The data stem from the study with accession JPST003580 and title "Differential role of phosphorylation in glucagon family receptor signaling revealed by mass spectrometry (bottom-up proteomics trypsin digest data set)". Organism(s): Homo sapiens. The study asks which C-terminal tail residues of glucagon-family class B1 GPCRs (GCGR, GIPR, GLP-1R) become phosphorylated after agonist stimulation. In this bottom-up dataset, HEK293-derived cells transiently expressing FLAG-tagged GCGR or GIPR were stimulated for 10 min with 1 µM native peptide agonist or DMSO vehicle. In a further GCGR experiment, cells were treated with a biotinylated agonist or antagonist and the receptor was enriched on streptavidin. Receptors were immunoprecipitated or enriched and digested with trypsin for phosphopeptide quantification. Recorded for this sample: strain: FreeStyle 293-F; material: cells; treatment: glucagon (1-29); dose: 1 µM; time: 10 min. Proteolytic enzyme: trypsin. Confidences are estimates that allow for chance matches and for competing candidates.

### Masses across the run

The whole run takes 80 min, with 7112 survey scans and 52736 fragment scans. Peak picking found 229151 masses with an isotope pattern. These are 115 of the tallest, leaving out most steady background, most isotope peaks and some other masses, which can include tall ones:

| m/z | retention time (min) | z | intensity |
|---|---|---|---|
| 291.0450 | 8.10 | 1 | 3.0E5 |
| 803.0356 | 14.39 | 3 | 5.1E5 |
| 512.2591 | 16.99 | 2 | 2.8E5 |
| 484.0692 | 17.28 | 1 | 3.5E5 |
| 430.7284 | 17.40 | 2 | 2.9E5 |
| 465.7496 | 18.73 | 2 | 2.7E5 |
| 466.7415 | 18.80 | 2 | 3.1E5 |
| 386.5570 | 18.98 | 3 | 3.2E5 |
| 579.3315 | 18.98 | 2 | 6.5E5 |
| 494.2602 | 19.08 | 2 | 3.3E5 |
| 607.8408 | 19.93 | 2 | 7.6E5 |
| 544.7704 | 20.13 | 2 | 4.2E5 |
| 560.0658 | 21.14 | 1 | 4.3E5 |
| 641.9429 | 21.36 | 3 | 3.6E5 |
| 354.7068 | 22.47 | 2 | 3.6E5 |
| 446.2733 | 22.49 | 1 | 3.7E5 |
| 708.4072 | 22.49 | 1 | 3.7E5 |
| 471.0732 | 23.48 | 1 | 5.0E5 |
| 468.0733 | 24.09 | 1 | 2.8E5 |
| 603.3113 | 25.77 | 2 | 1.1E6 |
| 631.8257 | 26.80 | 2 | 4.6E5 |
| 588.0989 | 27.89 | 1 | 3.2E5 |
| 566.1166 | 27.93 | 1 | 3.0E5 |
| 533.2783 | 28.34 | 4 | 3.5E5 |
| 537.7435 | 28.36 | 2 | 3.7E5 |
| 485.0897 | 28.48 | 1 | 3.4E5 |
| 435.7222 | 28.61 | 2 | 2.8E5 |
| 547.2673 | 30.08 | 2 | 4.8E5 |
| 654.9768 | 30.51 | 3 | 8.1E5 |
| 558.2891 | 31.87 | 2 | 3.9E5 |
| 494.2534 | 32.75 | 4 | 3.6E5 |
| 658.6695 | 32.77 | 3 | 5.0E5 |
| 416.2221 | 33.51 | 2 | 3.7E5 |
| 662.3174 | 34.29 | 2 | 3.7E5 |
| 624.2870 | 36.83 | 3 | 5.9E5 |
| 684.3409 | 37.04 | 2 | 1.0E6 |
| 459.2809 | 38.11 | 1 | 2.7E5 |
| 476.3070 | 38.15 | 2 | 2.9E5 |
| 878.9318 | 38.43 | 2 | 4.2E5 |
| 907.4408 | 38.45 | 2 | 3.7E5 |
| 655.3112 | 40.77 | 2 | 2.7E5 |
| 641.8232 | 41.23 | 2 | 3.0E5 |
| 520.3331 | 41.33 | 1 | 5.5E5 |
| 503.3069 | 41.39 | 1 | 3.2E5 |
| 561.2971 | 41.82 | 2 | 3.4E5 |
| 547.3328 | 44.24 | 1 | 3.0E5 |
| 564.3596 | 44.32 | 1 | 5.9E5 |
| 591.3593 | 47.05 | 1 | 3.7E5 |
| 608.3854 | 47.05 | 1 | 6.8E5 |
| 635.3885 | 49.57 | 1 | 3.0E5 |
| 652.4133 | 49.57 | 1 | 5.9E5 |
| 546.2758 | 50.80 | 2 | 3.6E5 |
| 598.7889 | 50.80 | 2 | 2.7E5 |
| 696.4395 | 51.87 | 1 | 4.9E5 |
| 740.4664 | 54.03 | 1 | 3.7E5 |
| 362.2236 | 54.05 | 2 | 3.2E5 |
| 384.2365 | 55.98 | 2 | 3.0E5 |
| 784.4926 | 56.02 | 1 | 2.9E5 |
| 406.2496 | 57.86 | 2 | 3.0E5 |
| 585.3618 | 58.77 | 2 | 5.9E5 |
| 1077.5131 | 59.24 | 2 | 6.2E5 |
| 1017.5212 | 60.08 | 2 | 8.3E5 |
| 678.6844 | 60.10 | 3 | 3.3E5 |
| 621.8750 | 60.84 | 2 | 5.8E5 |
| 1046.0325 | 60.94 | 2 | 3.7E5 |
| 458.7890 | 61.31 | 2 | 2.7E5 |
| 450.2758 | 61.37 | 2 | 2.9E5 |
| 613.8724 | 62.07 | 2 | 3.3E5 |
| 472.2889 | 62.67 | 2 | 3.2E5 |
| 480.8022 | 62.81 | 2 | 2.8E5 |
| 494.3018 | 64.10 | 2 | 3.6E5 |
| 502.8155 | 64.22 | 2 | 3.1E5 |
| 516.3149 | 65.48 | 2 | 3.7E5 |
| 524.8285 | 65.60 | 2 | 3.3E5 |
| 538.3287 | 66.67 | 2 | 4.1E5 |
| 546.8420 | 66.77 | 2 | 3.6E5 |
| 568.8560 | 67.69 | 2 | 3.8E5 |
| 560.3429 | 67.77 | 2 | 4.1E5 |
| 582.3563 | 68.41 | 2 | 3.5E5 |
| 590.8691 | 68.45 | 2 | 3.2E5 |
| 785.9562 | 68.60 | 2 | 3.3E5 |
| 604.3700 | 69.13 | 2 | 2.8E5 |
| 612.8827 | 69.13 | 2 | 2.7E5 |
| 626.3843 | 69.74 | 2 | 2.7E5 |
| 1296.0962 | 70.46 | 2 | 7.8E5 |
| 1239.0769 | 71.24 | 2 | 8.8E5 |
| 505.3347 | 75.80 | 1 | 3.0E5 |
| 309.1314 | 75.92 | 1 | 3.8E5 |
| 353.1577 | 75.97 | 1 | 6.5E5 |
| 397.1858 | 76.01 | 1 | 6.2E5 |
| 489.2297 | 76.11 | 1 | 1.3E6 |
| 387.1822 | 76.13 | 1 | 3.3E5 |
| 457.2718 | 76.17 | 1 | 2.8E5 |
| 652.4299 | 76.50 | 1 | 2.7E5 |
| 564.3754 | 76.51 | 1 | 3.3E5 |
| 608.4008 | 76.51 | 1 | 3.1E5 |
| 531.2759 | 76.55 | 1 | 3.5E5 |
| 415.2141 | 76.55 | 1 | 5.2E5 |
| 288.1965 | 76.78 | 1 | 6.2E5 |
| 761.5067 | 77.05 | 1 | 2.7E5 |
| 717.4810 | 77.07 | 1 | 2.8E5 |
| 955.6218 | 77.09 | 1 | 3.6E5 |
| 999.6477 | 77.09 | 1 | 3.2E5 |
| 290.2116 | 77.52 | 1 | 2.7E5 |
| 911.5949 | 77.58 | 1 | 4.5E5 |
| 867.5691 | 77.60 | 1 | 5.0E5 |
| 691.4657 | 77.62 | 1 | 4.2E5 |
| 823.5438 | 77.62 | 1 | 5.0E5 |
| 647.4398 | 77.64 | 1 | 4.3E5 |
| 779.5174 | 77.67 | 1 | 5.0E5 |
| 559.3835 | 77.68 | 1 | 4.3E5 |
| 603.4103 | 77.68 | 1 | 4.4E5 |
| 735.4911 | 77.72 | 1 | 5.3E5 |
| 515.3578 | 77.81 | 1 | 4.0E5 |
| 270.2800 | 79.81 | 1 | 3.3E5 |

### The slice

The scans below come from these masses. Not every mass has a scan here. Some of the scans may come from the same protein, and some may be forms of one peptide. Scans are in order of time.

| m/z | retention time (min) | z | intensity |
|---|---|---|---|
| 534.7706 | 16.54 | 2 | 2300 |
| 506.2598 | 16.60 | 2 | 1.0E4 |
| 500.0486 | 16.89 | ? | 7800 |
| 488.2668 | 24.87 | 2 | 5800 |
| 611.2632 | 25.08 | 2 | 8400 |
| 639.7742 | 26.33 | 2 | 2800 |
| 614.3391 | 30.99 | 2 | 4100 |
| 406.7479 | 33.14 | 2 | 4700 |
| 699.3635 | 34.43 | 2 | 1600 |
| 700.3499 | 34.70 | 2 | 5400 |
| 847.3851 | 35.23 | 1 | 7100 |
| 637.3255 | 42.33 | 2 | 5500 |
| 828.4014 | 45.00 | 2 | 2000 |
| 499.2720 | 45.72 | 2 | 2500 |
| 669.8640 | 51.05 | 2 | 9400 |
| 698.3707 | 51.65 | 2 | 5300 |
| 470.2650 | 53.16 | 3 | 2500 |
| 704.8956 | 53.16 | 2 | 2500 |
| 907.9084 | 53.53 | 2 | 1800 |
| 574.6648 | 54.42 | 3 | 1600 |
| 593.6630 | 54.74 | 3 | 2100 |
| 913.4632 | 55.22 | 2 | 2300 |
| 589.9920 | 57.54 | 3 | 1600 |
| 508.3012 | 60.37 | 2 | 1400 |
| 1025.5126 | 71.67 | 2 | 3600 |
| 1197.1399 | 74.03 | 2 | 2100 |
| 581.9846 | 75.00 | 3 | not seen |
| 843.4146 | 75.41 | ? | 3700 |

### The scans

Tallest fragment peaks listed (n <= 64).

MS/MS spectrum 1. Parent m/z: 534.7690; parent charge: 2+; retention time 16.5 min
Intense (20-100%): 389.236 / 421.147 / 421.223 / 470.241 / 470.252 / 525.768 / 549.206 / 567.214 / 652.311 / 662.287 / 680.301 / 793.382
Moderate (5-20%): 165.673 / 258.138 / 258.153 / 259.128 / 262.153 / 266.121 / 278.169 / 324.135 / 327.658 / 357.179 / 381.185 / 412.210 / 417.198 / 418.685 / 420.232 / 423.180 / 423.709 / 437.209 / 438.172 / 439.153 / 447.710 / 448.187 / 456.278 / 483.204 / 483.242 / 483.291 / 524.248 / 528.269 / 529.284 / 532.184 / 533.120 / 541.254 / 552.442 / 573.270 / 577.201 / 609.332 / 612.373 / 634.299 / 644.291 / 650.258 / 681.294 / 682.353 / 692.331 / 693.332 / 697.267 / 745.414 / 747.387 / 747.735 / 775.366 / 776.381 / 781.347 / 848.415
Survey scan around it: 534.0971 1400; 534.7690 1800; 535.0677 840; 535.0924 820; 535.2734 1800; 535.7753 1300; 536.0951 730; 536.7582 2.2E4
Leading candidate: EH[+57.0215]DQLIEK (40%) / [+57.0215]-EHDQLIEK (15%)
Same sequence; the site is what is uncertain.
Marked peaks (first sequence): {"y3+ +IEK": 389.24, "y6+ +DQL": 745.41, "y7++ +H[+57.0215]": 470.25, "b2+ +EH[+57.0215]": 324.14, "b3+ +D": 439.15, "b4+ +Q": 567.21, "b5+ +L": 680.30, "b6+ +I": 793.38, "y2-NH3+": 259.13, "y5-H2O+": 612.37, "b3-H2O+": 421.15, "b4-H2O+": 549.21, "b5-H2O+": 662.29, "b6-H2O+": 775.37, "p-H2O++": 525.77, "internal DQL": 357.18, "internal H[+57.0215]DQ": 438.17}

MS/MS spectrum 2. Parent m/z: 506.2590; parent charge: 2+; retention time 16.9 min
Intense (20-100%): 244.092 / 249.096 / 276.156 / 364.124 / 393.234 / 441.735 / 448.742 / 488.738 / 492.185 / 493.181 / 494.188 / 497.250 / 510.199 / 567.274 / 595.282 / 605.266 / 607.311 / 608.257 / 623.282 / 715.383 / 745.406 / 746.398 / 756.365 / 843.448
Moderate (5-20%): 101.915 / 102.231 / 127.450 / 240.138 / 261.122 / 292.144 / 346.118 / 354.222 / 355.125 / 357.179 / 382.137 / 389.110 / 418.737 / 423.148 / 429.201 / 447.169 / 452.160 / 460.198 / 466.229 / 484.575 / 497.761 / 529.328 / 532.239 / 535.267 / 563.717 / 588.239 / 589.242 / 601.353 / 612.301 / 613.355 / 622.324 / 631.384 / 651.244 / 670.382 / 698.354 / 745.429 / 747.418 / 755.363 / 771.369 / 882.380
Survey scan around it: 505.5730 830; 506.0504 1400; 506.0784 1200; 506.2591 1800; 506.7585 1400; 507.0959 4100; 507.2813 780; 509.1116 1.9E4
Leading candidate: EHDQLIEK (99%)
Marked peaks: {"y2+ +EK": 276.16, "y6+": 745.41, "y7++ +H": 441.74, "b3+ +EHD": 382.14, "b4+ +Q": 510.20, "b5+ +L": 623.28, "y5-NH3+": 613.36, "b2-H2O+": 249.10, "b3-H2O+": 364.12, "b4-H2O+": 492.19, "b5-H2O+": 605.27, "a5+": 595.28, "p-H2O++": 497.25, "internal DQL": 357.18}

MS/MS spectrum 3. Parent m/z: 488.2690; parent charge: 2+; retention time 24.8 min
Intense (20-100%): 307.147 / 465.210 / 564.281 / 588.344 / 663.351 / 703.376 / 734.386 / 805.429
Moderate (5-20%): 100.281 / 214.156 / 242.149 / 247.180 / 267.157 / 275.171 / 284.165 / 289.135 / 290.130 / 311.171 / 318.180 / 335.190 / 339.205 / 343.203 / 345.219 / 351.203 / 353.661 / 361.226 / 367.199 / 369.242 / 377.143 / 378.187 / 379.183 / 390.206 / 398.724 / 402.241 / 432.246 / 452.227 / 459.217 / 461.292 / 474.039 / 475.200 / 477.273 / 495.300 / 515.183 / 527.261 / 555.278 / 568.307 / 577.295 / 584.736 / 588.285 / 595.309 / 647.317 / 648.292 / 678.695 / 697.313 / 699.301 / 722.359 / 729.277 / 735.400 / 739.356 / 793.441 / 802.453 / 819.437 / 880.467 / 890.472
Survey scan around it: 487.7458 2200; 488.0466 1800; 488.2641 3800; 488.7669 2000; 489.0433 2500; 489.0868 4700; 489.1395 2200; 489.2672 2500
Leading candidate: [+57.0215]-LAAVVSAC[+57.0215]K (85%)
Marked peaks: {"y2+ +C[+57.0215]K": 307.15, "y3+ +A": 378.19, "y4+ +S": 465.21, "y5+ +V": 564.28, "y6+ +V": 663.35, "y7+ +A": 734.39, "y8+ +A": 805.43, "b2+ +[+57.0215]-LA": 242.15, "y2-H2O+": 289.14, "a2+": 214.16}

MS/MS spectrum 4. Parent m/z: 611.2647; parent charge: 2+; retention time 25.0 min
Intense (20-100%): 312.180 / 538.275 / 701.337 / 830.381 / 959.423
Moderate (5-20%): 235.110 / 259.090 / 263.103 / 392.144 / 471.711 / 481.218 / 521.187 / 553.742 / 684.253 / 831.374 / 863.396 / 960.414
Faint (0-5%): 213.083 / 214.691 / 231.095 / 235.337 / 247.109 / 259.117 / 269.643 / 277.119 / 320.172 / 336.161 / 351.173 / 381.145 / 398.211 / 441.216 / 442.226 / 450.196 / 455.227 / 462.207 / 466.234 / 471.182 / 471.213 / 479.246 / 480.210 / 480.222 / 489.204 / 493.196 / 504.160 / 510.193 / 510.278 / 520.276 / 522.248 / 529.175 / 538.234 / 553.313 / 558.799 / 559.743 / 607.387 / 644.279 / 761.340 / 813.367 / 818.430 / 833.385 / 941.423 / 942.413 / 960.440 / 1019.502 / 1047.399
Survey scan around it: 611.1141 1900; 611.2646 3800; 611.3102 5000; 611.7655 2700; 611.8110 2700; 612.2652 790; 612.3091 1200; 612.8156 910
Leading candidate: DFEEYPEHR (99%)
Marked peaks: {"y2+ +HR": 312.18, "y3+ +E": 441.22, "y4+ +P": 538.28, "y4++": 269.64, "y5+ +Y": 701.34, "y5++": 351.17, "y6+ +E": 830.38, "y7+ +E": 959.42, "y7++": 480.21, "y8++ +F": 553.74, "b2+ +DF": 263.10, "b3+ +E": 392.14, "b4+ +E": 521.19, "b5+ +Y": 684.25, "b8+ +PEH": 1047.40, "y6-NH3+": 813.37, "y7-H2O+": 941.42, "y7-NH3+": 942.41, "y7-H2O++": 471.21, "y7-NH3++": 471.71, "a2+": 235.11, "a4+": 493.20, "internal EE": 259.09, "internal FE": 277.12}

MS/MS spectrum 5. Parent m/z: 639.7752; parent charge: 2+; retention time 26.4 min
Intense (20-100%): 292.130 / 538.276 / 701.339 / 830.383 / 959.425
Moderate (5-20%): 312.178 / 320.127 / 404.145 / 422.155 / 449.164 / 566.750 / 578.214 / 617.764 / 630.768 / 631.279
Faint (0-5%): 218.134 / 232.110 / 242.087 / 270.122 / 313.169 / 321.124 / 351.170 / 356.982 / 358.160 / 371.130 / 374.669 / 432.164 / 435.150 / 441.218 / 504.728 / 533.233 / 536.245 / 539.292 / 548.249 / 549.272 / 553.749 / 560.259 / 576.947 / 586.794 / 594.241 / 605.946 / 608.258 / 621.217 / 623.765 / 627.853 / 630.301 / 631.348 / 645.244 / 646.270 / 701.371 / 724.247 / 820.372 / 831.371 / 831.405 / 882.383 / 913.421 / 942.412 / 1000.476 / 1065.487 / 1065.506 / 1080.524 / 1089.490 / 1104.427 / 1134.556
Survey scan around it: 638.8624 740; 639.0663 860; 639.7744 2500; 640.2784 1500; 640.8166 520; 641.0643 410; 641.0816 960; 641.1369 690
Relative to scan 4, the neutral mass is about 57.02 Da heavier. Recurring here: scan 4's y2+, y3+, y4+, y5+, y5++, y6+, y7+ and y8++. Shifted by that mass: scan 4's b2+ to 320.13, b3+ to 449.16, b4+ to 578.21, b8+ to 1104.43.
Leading candidate: [+57.0215]-DFEEYPEHR (70%) / D[+57.0215]FEEYPEHR (20%)
Same sequence; the site is what is uncertain.
Marked peaks (first sequence): {"y2+ +HR": 312.18, "y3+ +E": 441.22, "y4+ +P": 538.28, "y5+ +Y": 701.34, "y5++": 351.17, "y6+ +E": 830.38, "y7+ +E": 959.43, "y8++ +F": 553.75, "b2+ +[+57.0215]-DF": 320.13, "b3+ +E": 449.16, "b4+ +E": 578.21, "b8+": 1104.43, "y7-NH3+": 942.41, "a2+": 292.13, "p-H2O++": 630.77, "internal EEY-H2O": 404.15, "internal EEY": 422.16}

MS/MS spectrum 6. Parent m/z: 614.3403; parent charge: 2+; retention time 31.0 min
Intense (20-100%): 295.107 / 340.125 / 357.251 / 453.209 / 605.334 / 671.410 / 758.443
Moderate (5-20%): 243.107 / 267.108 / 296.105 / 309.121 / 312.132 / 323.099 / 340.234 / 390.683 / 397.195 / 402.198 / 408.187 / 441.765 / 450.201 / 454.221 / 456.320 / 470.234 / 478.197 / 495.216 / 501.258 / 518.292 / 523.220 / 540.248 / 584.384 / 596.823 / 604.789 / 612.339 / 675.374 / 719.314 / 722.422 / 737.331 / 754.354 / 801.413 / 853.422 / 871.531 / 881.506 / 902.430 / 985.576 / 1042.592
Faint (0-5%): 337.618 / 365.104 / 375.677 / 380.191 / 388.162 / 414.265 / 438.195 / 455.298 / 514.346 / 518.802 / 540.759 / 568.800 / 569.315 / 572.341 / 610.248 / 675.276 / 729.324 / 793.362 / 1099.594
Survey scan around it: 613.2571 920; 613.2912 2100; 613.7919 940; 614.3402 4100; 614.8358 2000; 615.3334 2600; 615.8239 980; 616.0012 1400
Leading candidate: [+57.0215]-QGNLSSQVPLK (55%)
Marked peaks: {"y3+ +PLK": 357.25, "y4+ +V": 456.32, "y5+ +Q": 584.38, "y6+ +S": 671.41, "y7+ +S": 758.44, "y8+ +L": 871.53, "y9+ +N": 985.58, "y10+ +G": 1042.59, "b2+ +[+57.0215]-QG": 243.11, "b4+ +NL": 470.23, "b3-NH3+": 340.13, "b4-NH3+": 453.21, "b5-NH3+": 540.25, "b7-H2O+": 754.35, "b8-H2O+": 853.42, "p-H2O++": 605.33, "internal NLSS": 402.20}

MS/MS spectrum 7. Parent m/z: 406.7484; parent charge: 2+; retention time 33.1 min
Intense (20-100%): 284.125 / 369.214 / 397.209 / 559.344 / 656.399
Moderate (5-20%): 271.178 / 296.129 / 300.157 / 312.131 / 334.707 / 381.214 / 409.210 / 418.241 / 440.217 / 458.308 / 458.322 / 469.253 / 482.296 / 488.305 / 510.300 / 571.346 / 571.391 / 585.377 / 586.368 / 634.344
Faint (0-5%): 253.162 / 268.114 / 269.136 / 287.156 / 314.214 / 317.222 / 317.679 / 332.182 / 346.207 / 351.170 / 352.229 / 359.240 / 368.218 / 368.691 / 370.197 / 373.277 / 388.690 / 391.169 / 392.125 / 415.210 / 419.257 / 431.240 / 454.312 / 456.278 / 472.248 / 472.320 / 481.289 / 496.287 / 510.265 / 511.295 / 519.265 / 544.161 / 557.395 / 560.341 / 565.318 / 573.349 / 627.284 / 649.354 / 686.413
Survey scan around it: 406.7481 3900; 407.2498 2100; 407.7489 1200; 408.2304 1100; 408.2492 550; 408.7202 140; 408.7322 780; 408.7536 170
Leading candidate: unknown

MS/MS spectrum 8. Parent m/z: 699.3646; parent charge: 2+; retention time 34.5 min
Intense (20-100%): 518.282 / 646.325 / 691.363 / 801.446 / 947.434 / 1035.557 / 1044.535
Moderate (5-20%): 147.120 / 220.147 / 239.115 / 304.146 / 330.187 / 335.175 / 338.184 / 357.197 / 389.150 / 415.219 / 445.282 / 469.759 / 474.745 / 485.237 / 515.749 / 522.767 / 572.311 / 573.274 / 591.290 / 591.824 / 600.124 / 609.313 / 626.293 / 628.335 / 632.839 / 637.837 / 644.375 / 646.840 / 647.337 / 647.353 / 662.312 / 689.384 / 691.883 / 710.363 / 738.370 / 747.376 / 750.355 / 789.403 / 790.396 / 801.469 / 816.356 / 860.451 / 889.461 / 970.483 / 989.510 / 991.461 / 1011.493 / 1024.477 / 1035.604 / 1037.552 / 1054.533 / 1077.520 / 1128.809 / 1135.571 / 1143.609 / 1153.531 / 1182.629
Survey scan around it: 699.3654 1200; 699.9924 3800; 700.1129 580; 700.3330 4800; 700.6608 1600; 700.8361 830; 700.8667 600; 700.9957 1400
Leading candidate: [+57.0215]-SAFPHLQDAQVK (70%)
Marked peaks: {"y4+": 445.28, "y7+ +LQD": 801.45, "y8++ +H": 469.76, "y9+ +P": 1035.56, "y9++": 518.28, "y10+ +F": 1182.63, "y10++": 591.82, "b6+": 710.36, "b9+ +QDA": 1024.48, "a3+": 335.18, "internal PHLQD": 591.29}

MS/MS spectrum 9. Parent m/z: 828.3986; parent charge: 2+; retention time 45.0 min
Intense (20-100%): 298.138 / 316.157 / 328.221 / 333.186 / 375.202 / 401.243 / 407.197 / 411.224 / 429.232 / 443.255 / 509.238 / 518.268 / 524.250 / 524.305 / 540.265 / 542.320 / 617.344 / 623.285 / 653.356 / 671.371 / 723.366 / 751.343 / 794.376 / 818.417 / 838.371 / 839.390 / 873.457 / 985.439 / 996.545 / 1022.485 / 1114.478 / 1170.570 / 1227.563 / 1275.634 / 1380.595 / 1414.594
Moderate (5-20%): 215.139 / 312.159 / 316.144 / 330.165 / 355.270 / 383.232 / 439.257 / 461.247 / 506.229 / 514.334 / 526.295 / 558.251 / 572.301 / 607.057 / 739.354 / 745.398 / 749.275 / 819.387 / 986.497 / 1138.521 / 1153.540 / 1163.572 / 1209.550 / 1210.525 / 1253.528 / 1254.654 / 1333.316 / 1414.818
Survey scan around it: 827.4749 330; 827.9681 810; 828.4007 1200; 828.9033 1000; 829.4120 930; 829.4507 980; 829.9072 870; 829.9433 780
Leading candidate: VDTILEFSQNM[+15.9949]NTK (99%)
Marked peaks: {"y4+": 509.24, "y5+ +N": 623.29, "y6+ +Q": 751.34, "y7+ +S": 838.37, "y8+ +F": 985.44, "y9+ +E": 1114.48, "y10+ +L": 1227.56, "b3+ +VDT": 316.14, "b4+ +I": 429.23, "b5+ +L": 542.32, "b6+ +E": 671.37, "b7+ +F": 818.42, "y10-CH4SO+": 1163.57, "y10-H2O+": 1209.55, "y10-NH3+": 1210.53, "b3-H2O+": 298.14, "b4-H2O+": 411.22, "b5-H2O+": 524.31, "b6-H2O+": 653.36, "p-H2O++": 819.39, "internal TI": 215.14, "internal TIL": 328.22, "internal DTI": 330.17}

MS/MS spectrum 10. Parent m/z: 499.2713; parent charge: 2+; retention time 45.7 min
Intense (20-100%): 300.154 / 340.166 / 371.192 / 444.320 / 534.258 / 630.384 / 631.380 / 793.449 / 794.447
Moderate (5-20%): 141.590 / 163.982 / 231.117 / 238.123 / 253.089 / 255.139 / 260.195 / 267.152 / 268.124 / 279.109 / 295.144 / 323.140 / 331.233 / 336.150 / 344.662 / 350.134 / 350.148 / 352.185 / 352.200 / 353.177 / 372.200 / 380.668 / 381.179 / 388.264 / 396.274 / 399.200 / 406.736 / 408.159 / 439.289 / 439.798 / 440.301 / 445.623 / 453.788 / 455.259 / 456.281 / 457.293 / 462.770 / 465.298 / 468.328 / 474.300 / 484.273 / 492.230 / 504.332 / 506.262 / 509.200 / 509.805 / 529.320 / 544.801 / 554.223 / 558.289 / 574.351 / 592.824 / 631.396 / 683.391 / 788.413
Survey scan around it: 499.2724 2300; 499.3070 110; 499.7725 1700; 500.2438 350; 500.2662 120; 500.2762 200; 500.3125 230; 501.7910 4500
Leading candidate: [+57.0215]-FYGELALK (45%)
Marked peaks: {"y2+ +LK": 260.20, "y3+ +A": 331.23, "y4+ +L": 444.32, "y6+ +GE": 630.38, "y7+ +Y": 793.45, "b4+": 554.22, "b2-H2O+": 350.15, "a2+": 340.17, "internal GEL": 300.15, "internal YGE": 350.13, "internal GELA": 371.19}

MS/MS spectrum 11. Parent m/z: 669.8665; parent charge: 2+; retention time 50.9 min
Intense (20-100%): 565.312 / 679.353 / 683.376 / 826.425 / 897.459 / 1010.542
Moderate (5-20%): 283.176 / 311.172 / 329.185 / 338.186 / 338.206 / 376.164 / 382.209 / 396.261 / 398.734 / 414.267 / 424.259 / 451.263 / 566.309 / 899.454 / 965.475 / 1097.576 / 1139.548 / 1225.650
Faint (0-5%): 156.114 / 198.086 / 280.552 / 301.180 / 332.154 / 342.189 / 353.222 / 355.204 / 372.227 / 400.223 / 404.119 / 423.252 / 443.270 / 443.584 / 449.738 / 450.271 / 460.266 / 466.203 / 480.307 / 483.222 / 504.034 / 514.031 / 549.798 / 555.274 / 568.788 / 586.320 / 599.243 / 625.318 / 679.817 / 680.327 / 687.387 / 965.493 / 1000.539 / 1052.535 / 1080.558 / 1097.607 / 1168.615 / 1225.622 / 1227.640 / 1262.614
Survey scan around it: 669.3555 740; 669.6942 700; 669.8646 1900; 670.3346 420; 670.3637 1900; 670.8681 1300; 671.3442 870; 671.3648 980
Leading candidate: LGASLAFNNIYR (99%)
Marked peaks: {"y2+ +YR": 338.19, "y3+ +I": 451.26, "y4+ +N": 565.31, "y5+ +N": 679.35, "y6+ +F": 826.43, "y7+ +A": 897.46, "y8+ +L": 1010.54, "y9+ +S": 1097.58, "y10+ +A": 1168.62, "y11+ +G": 1225.62, "b4+": 329.19, "y9-NH3+": 1080.56, "b4-H2O+": 311.17, "b5-H2O+": 424.26, "internal FNN": 376.16}

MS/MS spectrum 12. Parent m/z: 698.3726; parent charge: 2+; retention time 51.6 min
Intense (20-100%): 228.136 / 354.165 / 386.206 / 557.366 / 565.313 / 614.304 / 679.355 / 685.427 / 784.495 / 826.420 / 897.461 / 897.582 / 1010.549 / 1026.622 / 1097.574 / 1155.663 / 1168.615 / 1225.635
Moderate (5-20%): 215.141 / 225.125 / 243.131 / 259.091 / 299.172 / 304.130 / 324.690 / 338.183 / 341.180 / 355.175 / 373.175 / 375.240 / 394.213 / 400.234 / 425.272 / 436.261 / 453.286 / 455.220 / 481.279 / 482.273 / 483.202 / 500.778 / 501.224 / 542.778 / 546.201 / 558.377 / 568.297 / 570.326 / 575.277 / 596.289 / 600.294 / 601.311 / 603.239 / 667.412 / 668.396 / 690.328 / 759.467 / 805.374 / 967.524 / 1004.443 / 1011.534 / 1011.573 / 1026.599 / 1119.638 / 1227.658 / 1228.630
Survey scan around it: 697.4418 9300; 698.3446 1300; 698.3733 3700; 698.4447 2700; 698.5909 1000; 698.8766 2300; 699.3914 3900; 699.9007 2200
Against scan 11, the neutral mass is about 57.01 Da heavier. Shared peaks include that scan's y4+, y5+, y6+, y7+, y8+, y9+, y10+ and y11+. Shifted by that mass: scan 11's b4+ to 386.21.
Leading candidate: [+57.0215]-LGASLAFNNIYR (90%)
Marked peaks: {"y2+ +YR": 338.18, "y4+ +NI": 565.31, "y5+ +N": 679.36, "y6+ +F": 826.42, "y7+ +A": 897.46, "y8+ +L": 1010.55, "y9+ +S": 1097.57, "y10+ +A": 1168.62, "y11+ +G": 1225.64, "b2+ +[+57.0215]-LG": 228.14, "b3+ +A": 299.17, "b4+ +S": 386.21, "b6+ +LA": 570.33, "b5-H2O+": 481.28}

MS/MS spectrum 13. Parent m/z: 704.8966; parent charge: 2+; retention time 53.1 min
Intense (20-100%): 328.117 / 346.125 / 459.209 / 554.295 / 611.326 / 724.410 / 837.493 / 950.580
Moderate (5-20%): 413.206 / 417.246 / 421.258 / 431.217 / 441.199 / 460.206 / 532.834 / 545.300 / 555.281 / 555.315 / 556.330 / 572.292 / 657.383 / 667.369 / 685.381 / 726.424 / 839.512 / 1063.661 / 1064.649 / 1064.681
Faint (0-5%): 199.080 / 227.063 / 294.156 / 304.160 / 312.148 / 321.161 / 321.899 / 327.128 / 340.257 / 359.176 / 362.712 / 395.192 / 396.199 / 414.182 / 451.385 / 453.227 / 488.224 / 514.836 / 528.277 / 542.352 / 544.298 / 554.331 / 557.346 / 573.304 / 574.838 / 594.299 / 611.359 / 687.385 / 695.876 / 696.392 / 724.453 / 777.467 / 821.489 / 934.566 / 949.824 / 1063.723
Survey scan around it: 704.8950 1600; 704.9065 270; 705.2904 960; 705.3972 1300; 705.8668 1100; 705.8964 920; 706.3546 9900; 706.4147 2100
Leading candidate: EDTLLLIGHLER (99%)
Marked peaks: {"y2+ +ER": 304.16, "y3+ +L": 417.25, "y5+ +GH": 611.33, "y6+ +I": 724.41, "y6++": 362.71, "y7+ +L": 837.49, "y8+ +L": 950.58, "y9+ +L": 1063.66, "b3+ +EDT": 346.13, "b4+ +L": 459.21, "b5+ +L": 572.29, "b6+ +L": 685.38, "y5-NH3+": 594.30, "b3-H2O+": 328.12, "b4-H2O+": 441.20, "b6-H2O+": 667.37, "a5+": 544.30, "a6+": 657.38, "internal LLL": 340.26, "internal LIGH": 421.26}

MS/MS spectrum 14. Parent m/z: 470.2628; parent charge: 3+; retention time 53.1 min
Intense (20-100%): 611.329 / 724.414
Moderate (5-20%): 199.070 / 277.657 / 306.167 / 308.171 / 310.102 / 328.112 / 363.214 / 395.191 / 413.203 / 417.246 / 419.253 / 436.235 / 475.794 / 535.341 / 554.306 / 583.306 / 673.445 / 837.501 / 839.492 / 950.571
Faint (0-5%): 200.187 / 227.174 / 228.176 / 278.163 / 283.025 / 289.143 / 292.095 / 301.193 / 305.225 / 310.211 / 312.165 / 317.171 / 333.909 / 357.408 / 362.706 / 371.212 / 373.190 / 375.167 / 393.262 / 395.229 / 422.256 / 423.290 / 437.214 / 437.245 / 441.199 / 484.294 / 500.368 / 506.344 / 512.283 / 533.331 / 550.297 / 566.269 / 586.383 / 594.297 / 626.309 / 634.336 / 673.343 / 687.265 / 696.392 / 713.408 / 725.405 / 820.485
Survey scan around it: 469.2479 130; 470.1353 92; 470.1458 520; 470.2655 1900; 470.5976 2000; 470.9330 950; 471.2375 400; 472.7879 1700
Same neutral mass as scan 13, at another charge and at about the same time. Shared peaks include that scan's y3+, y5+, y6+, y6++, y7+ and y8+.
Leading candidate: EDTLLLIGHLER (99%)
Marked peaks: {"y3+ +LER": 417.25, "y4+ +H": 554.31, "y4++": 277.66, "y5+ +G": 611.33, "y5++": 306.17, "y6+ +I": 724.41, "y6++": 362.71, "y7+ +L": 837.50, "y7++": 419.25, "y8+ +L": 950.57, "y8++": 475.79, "y5-NH3+": 594.30, "b3-H2O+": 328.11, "b4-H2O+": 441.20, "internal LL": 227.17, "internal IGH": 308.17, "internal GHLE": 437.21}

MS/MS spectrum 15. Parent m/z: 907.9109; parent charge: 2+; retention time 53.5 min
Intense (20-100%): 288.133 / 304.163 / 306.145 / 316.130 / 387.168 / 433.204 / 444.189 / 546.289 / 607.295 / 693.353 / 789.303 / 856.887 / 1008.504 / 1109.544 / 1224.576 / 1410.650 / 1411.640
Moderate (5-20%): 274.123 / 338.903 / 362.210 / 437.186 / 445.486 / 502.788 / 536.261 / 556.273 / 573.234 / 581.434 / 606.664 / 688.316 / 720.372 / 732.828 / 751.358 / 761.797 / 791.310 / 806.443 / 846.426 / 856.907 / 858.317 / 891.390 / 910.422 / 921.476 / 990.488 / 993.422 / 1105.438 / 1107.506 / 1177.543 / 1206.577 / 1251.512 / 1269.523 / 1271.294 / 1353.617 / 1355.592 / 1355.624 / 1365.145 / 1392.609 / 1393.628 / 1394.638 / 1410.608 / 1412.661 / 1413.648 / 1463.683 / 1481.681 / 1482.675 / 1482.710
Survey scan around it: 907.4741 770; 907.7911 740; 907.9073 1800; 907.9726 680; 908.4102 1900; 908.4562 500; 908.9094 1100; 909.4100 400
Leading candidate: E[+57.0215]FAGEDTSDLFLEER (30%) / [+57.0215]-EFAGEDTSDLFLEER (20%)
Same sequence; the site is what is uncertain.
Marked peaks (first sequence): {"y2+ +ER": 304.16, "y3+ +E": 433.20, "y4+ +L": 546.29, "y5+ +F": 693.35, "y6+ +L": 806.44, "y7+ +D": 921.48, "y8+ +S": 1008.50, "y9+ +T": 1109.54, "y10+ +D": 1224.58, "y11+ +E": 1353.62, "y12+ +G": 1410.65, "y13+ +A": 1481.68, "b11+": 1269.52, "y8-H2O+": 990.49, "y10-H2O+": 1206.58, "y12-H2O+": 1392.61, "y12-NH3+": 1393.63, "y13-H2O+": 1463.68, "y13-NH3++": 732.83, "b2-H2O+": 316.13, "b3-H2O+": 387.17, "b4-H2O+": 444.19, "b5-H2O+": 573.23, "b7-H2O+": 789.30, "b11-H2O+": 1251.51, "a2+": 306.15, "y12-NH3+ 13C": 1394.64, "y13+ 13C": 1482.68}

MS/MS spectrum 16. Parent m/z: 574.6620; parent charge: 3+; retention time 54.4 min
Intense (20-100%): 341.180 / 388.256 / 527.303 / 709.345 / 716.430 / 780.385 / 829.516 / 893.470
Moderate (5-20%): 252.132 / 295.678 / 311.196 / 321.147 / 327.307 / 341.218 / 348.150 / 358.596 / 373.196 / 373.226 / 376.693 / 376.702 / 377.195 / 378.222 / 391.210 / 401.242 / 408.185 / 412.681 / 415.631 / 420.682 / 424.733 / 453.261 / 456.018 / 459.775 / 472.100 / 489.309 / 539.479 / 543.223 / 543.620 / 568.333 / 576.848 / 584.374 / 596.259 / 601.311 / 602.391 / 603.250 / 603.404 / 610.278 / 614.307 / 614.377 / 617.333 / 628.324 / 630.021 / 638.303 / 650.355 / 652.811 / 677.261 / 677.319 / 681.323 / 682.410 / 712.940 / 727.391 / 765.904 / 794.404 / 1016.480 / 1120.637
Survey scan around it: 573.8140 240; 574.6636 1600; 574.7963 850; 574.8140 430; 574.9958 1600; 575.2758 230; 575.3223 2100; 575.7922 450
Leading candidate: AVQHC[+57.0215]LALLNLTLQK (99%)
Marked peaks: {"y3+ +LQK": 388.26, "y4+ +T": 489.31, "y5+ +L": 602.39, "y6+ +N": 716.43, "y7+ +L": 829.52, "b5+": 596.26, "b6+ +L": 709.35, "b7+ +A": 780.39, "b8+ +L": 893.47, "y5-H2O+": 584.37, "internal LLN": 341.22}

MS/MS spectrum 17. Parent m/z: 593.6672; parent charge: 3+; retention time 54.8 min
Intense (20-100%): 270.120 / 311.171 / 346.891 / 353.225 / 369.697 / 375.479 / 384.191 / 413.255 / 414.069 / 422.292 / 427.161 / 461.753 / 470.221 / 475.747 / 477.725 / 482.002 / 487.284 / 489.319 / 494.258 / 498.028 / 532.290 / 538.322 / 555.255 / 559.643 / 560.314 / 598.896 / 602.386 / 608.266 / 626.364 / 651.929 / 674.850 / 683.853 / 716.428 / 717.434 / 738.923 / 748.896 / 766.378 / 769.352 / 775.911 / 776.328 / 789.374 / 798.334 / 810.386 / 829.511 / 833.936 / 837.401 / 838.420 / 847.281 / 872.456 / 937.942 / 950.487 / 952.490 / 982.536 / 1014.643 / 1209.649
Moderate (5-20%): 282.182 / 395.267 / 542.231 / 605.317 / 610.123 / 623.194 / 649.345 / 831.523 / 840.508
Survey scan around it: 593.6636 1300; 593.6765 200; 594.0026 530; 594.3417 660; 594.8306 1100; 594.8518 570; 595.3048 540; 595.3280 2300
Leading candidate: [+57.0215]-AVQHC[+57.0215]LALLNLTLQK (15%) / AVQH[+57.0215]C[+57.0215]LALLNLTLQK (15%)
Same sequence; the site is what is uncertain.
Marked peaks (first sequence): {"y5+": 602.39, "y6+ +N": 716.43, "y7+ +L": 829.51, "b7+": 837.40, "b8+ +L": 950.49, "b8++": 475.75, "b9++ +L": 532.29}

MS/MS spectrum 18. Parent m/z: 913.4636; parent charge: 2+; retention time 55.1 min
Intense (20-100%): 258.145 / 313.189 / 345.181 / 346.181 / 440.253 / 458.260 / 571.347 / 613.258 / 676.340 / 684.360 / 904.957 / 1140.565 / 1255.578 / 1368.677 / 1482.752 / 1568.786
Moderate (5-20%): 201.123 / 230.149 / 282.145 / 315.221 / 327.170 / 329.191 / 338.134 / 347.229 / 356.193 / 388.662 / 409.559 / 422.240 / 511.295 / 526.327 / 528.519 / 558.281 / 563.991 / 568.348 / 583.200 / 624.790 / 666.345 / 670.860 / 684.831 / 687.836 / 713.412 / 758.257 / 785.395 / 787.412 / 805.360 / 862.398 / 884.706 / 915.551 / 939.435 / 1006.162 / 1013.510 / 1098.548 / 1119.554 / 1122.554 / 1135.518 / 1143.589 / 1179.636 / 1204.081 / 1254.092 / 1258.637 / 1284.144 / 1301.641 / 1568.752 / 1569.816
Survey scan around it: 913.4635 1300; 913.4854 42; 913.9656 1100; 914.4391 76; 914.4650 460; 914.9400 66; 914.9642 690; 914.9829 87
Leading candidate: [+57.0215]-TVSLLDENNVSSYLSK (35%)
Marked peaks: {"y3+ +LSK": 347.23, "y6+ +SSY": 684.36, "y10+": 1140.57, "y11+ +D": 1255.58, "y12+ +L": 1368.68, "y12++": 684.83, "y14+ +SL": 1568.79, "b2+ +[+57.0215]-TV": 258.15, "b3+ +S": 345.18, "b4+ +L": 458.26, "b5+ +L": 571.35, "y6-H2O+": 666.35, "y10-H2O+": 1122.55, "b3-H2O+": 327.17, "b4-H2O+": 440.25, "a2+": 230.15, "p-NH3++": 904.96, "internal SL": 201.12, "internal SSY": 338.13}

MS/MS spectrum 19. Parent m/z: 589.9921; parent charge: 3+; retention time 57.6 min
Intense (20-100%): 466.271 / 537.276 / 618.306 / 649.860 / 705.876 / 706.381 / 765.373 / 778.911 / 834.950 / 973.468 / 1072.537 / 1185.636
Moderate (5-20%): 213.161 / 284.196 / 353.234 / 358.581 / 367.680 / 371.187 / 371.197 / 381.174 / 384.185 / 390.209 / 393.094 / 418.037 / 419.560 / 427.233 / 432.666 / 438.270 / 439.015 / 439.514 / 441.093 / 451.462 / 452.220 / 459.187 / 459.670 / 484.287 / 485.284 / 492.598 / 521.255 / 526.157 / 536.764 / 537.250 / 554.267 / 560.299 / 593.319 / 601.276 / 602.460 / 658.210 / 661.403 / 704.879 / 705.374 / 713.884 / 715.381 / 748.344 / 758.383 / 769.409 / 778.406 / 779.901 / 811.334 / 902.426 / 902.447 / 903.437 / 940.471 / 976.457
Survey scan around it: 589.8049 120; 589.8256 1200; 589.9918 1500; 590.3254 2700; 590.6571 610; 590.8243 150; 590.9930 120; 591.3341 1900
Leading candidate: VLEQLIVAHFPMQSR (99%)
Marked peaks: {"y3+ +QSR": 390.21, "y4+ +M": 521.26, "y5+ +P": 618.31, "y6+ +F": 765.37, "y7+ +H": 902.43, "y8+ +A": 973.47, "y9+ +V": 1072.54, "y9++": 536.76, "y10+ +I": 1185.64, "y10++": 593.32, "y11++ +L": 649.86, "y12++ +Q": 713.88, "y13++ +E": 778.41, "y14++ +L": 834.95, "b2+ +VL": 213.16, "y5-NH3+": 601.28, "y6-NH3+": 748.34, "y12-H2O++": 704.88, "y12-NH3++": 705.37, "y13-H2O++": 769.41, "internal IVA": 284.20, "y12-NH3++ 13C": 705.88, "y12-NH3++ 13C2": 706.38, "y7+ 13C": 903.44}

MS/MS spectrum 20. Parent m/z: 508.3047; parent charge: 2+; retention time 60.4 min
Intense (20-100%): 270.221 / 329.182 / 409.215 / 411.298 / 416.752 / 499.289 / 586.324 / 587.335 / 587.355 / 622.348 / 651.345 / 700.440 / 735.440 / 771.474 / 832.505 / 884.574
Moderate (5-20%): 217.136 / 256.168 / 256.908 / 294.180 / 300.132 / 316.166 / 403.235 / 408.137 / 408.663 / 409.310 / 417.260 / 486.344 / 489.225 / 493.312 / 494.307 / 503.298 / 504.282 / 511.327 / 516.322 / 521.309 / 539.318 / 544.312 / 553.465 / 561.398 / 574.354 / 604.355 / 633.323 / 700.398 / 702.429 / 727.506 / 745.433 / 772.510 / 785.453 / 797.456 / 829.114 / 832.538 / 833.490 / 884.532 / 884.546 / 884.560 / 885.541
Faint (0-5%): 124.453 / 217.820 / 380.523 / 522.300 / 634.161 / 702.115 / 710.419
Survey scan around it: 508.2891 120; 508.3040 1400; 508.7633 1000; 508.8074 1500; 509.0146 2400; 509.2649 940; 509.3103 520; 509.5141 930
Leading candidate: MLALALLDR (99%)
Marked peaks: {"y3+ +LDR": 403.24, "y4+ +L": 516.32, "y5+ +A": 587.36, "y5++": 294.18, "y6+ +L": 700.44, "y7+ +A": 771.47, "y8+ +L": 884.56, "b3+ +MLA": 316.17, "y4-NH3+": 499.29, "a2+": 217.14, "internal ALA": 256.17, "internal LALL": 411.30}

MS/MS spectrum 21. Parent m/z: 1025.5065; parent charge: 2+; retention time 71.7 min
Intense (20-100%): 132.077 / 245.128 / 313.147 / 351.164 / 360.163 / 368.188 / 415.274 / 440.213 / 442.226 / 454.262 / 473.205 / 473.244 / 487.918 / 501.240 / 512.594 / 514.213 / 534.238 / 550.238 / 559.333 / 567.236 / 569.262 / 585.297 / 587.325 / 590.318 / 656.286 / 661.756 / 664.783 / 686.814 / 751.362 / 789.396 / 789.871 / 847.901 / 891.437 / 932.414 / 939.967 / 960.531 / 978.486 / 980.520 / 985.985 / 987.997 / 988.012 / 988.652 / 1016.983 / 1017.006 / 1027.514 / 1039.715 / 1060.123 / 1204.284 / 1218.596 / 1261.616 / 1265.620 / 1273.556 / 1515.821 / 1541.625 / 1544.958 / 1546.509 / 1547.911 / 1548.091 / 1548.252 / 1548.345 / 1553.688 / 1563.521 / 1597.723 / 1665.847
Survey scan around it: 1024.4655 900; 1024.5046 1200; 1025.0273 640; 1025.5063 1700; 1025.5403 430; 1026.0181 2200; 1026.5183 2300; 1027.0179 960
Leading candidate: [+57.0215]-QSLAESLFAWAC[+57.0215]QSPLGK (35%) / LSAMKSAVESGQADDERVR selected as M+1 (20%)
The fragments do not clearly separate these candidates.
Marked peaks (first sequence): {"y7+": 789.40, "b11+": 1261.62, "b3-H2O+": 368.19, "b4-NH3+": 440.21, "b5-NH3+": 569.26, "b6-NH3+": 656.29, "a2+": 245.13, "p-NH3++": 1016.98}

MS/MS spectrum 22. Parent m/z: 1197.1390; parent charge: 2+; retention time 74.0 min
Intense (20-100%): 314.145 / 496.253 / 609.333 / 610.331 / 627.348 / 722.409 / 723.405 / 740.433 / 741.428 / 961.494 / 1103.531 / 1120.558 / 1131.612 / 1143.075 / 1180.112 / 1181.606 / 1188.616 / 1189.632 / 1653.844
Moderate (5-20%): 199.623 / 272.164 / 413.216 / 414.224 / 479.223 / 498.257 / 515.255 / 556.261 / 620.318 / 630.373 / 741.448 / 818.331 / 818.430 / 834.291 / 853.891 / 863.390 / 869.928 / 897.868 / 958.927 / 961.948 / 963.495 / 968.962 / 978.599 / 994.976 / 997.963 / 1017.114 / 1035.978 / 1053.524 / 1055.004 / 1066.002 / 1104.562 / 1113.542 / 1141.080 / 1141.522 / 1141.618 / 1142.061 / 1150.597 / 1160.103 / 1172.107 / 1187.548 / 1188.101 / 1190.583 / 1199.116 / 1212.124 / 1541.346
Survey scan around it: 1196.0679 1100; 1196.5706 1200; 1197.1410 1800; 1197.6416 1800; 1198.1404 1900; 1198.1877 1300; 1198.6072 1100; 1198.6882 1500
Leading candidate: [+57.0215]-GQAVTLLPFFTSLTGGSLEELR (40%)
Marked peaks: {"y9+": 961.49, "y15+": 1653.84, "b3+ +[+57.0215]-GQA": 314.15, "b4+ +V": 413.22, "b6+ +TL": 627.35, "b7+ +L": 740.43, "b10+ +PFF": 1131.61, "y15-H2O++": 818.43, "b5-H2O+": 496.25, "b6-H2O+": 609.33, "b6-NH3+": 610.33, "b7-H2O+": 722.41, "b7-NH3+": 723.41, "p-NH3++": 1188.62}

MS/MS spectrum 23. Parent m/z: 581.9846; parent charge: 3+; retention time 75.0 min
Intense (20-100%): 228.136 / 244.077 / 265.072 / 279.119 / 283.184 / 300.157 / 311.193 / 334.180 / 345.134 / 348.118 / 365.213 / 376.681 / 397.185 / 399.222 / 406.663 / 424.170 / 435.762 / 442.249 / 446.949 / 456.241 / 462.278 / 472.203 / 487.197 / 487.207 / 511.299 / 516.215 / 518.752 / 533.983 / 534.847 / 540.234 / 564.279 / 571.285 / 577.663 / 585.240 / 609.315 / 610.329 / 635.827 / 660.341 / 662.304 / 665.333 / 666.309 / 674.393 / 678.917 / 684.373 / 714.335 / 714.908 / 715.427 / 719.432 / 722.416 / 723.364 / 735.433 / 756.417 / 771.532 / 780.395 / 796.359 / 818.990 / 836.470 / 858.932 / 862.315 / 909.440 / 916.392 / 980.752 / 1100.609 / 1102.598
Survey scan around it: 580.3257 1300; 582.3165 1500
Leading candidate: [+57.0215]-DLEHLMLLIGELYK (15%) / DLEH[+57.0215]LMLLIGELYK (10%) / DLEHLM[+57.0215]LLIGELYK (5%)
Same sequence; the site is what is uncertain.
Marked peaks (first sequence): {"y5+": 609.32, "y6+ +I": 722.42, "b5+": 665.33, "b6+ +M": 796.36, "b7+ +L": 909.44}

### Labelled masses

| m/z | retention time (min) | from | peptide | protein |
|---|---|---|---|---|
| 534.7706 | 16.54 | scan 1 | EH[+57.0215]DQLIEK (only a guess) | XPO1, if the peptide is right |
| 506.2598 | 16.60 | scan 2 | EHDQLIEK | XPO1 |
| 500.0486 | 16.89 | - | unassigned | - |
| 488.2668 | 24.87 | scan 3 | [+57.0215]-LAAVVSAC[+57.0215]K | PRKDC |
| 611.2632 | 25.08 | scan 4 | DFEEYPEHR | XPO1 |
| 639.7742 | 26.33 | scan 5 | [+57.0215]-DFEEYPEHR (site uncertain) | XPO1 |
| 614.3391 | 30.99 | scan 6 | [+57.0215]-QGNLSSQVPLK (uncertain) | PRKDC, if the peptide is right |
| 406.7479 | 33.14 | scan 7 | unassigned | - |
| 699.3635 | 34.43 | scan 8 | [+57.0215]-SAFPHLQDAQVK (uncertain) | XPO1, if the peptide is right |
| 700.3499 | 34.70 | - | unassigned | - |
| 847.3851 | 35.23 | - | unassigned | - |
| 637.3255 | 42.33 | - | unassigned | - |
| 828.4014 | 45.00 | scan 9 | VDTILEFSQNM[+15.9949]NTK | XPO1 |
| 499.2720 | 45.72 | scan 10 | [+57.0215]-FYGELALK (only a guess) | PRKDC, if the peptide is right |
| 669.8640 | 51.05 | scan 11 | LGASLAFNNIYR | PRKDC |
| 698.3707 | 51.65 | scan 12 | [+57.0215]-LGASLAFNNIYR | PRKDC |
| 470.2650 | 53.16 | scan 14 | EDTLLLIGHLER | NUP205 |
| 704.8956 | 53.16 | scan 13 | EDTLLLIGHLER | NUP205 |
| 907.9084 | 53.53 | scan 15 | E[+57.0215]FAGEDTSDLFLEER (only a guess) | XPO1, if the peptide is right |
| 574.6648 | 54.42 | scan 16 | AVQHC[+57.0215]LALLNLTLQK | NUP205 |
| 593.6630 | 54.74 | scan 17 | [+57.0215]-AVQHC[+57.0215]LALLNLTLQK (only a guess) | NUP205, if the peptide is right |
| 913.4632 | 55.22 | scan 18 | [+57.0215]-TVSLLDENNVSSYLSK (only a guess) | PRKDC, if the peptide is right |
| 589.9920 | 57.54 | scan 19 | VLEQLIVAHFPMQSR | PRKDC |
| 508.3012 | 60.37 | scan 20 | MLALALLDR | NUP205 |
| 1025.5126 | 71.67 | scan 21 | [+57.0215]-QSLAESLFAWAC[+57.0215]QSPLGK (only a guess) | NUP205, if the peptide is right |
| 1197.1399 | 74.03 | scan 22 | [+57.0215]-GQAVTLLPFFTSLTGGSLEELR (only a guess) | PRKDC, if the peptide is right |
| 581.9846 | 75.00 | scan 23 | [+57.0215]-DLEHLMLLIGELYK (only a guess) | NUP205, if the peptide is right |
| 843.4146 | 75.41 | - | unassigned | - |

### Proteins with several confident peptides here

- Scans 2, 4, 5 and 9: 3 peptides of Exportin-1 (XPO1, O14980). These scans cover residues 63-76, 332-339 and 837-845 of its 1071 residues. Scans 1, 8 and 15 may belong here too.
- Scans 3, 11, 12 and 19: 3 peptides of DNA-dependent protein kinase catalytic subunit (PRKDC, P78527). These scans cover residues 1076-1087, 1448-1456 and 1713-1727 of its 4128 residues. Scans 6, 10, 18 and 22 may belong here too.
- Scans 13, 14, 16 and 20: 3 peptides of Nuclear pore complex protein Nup205 (NUP205, Q92621). These scans cover residues 244-255, 845-859 and 1494-1502 of its 2012 residues. Scans 17, 21 and 23 may belong here too.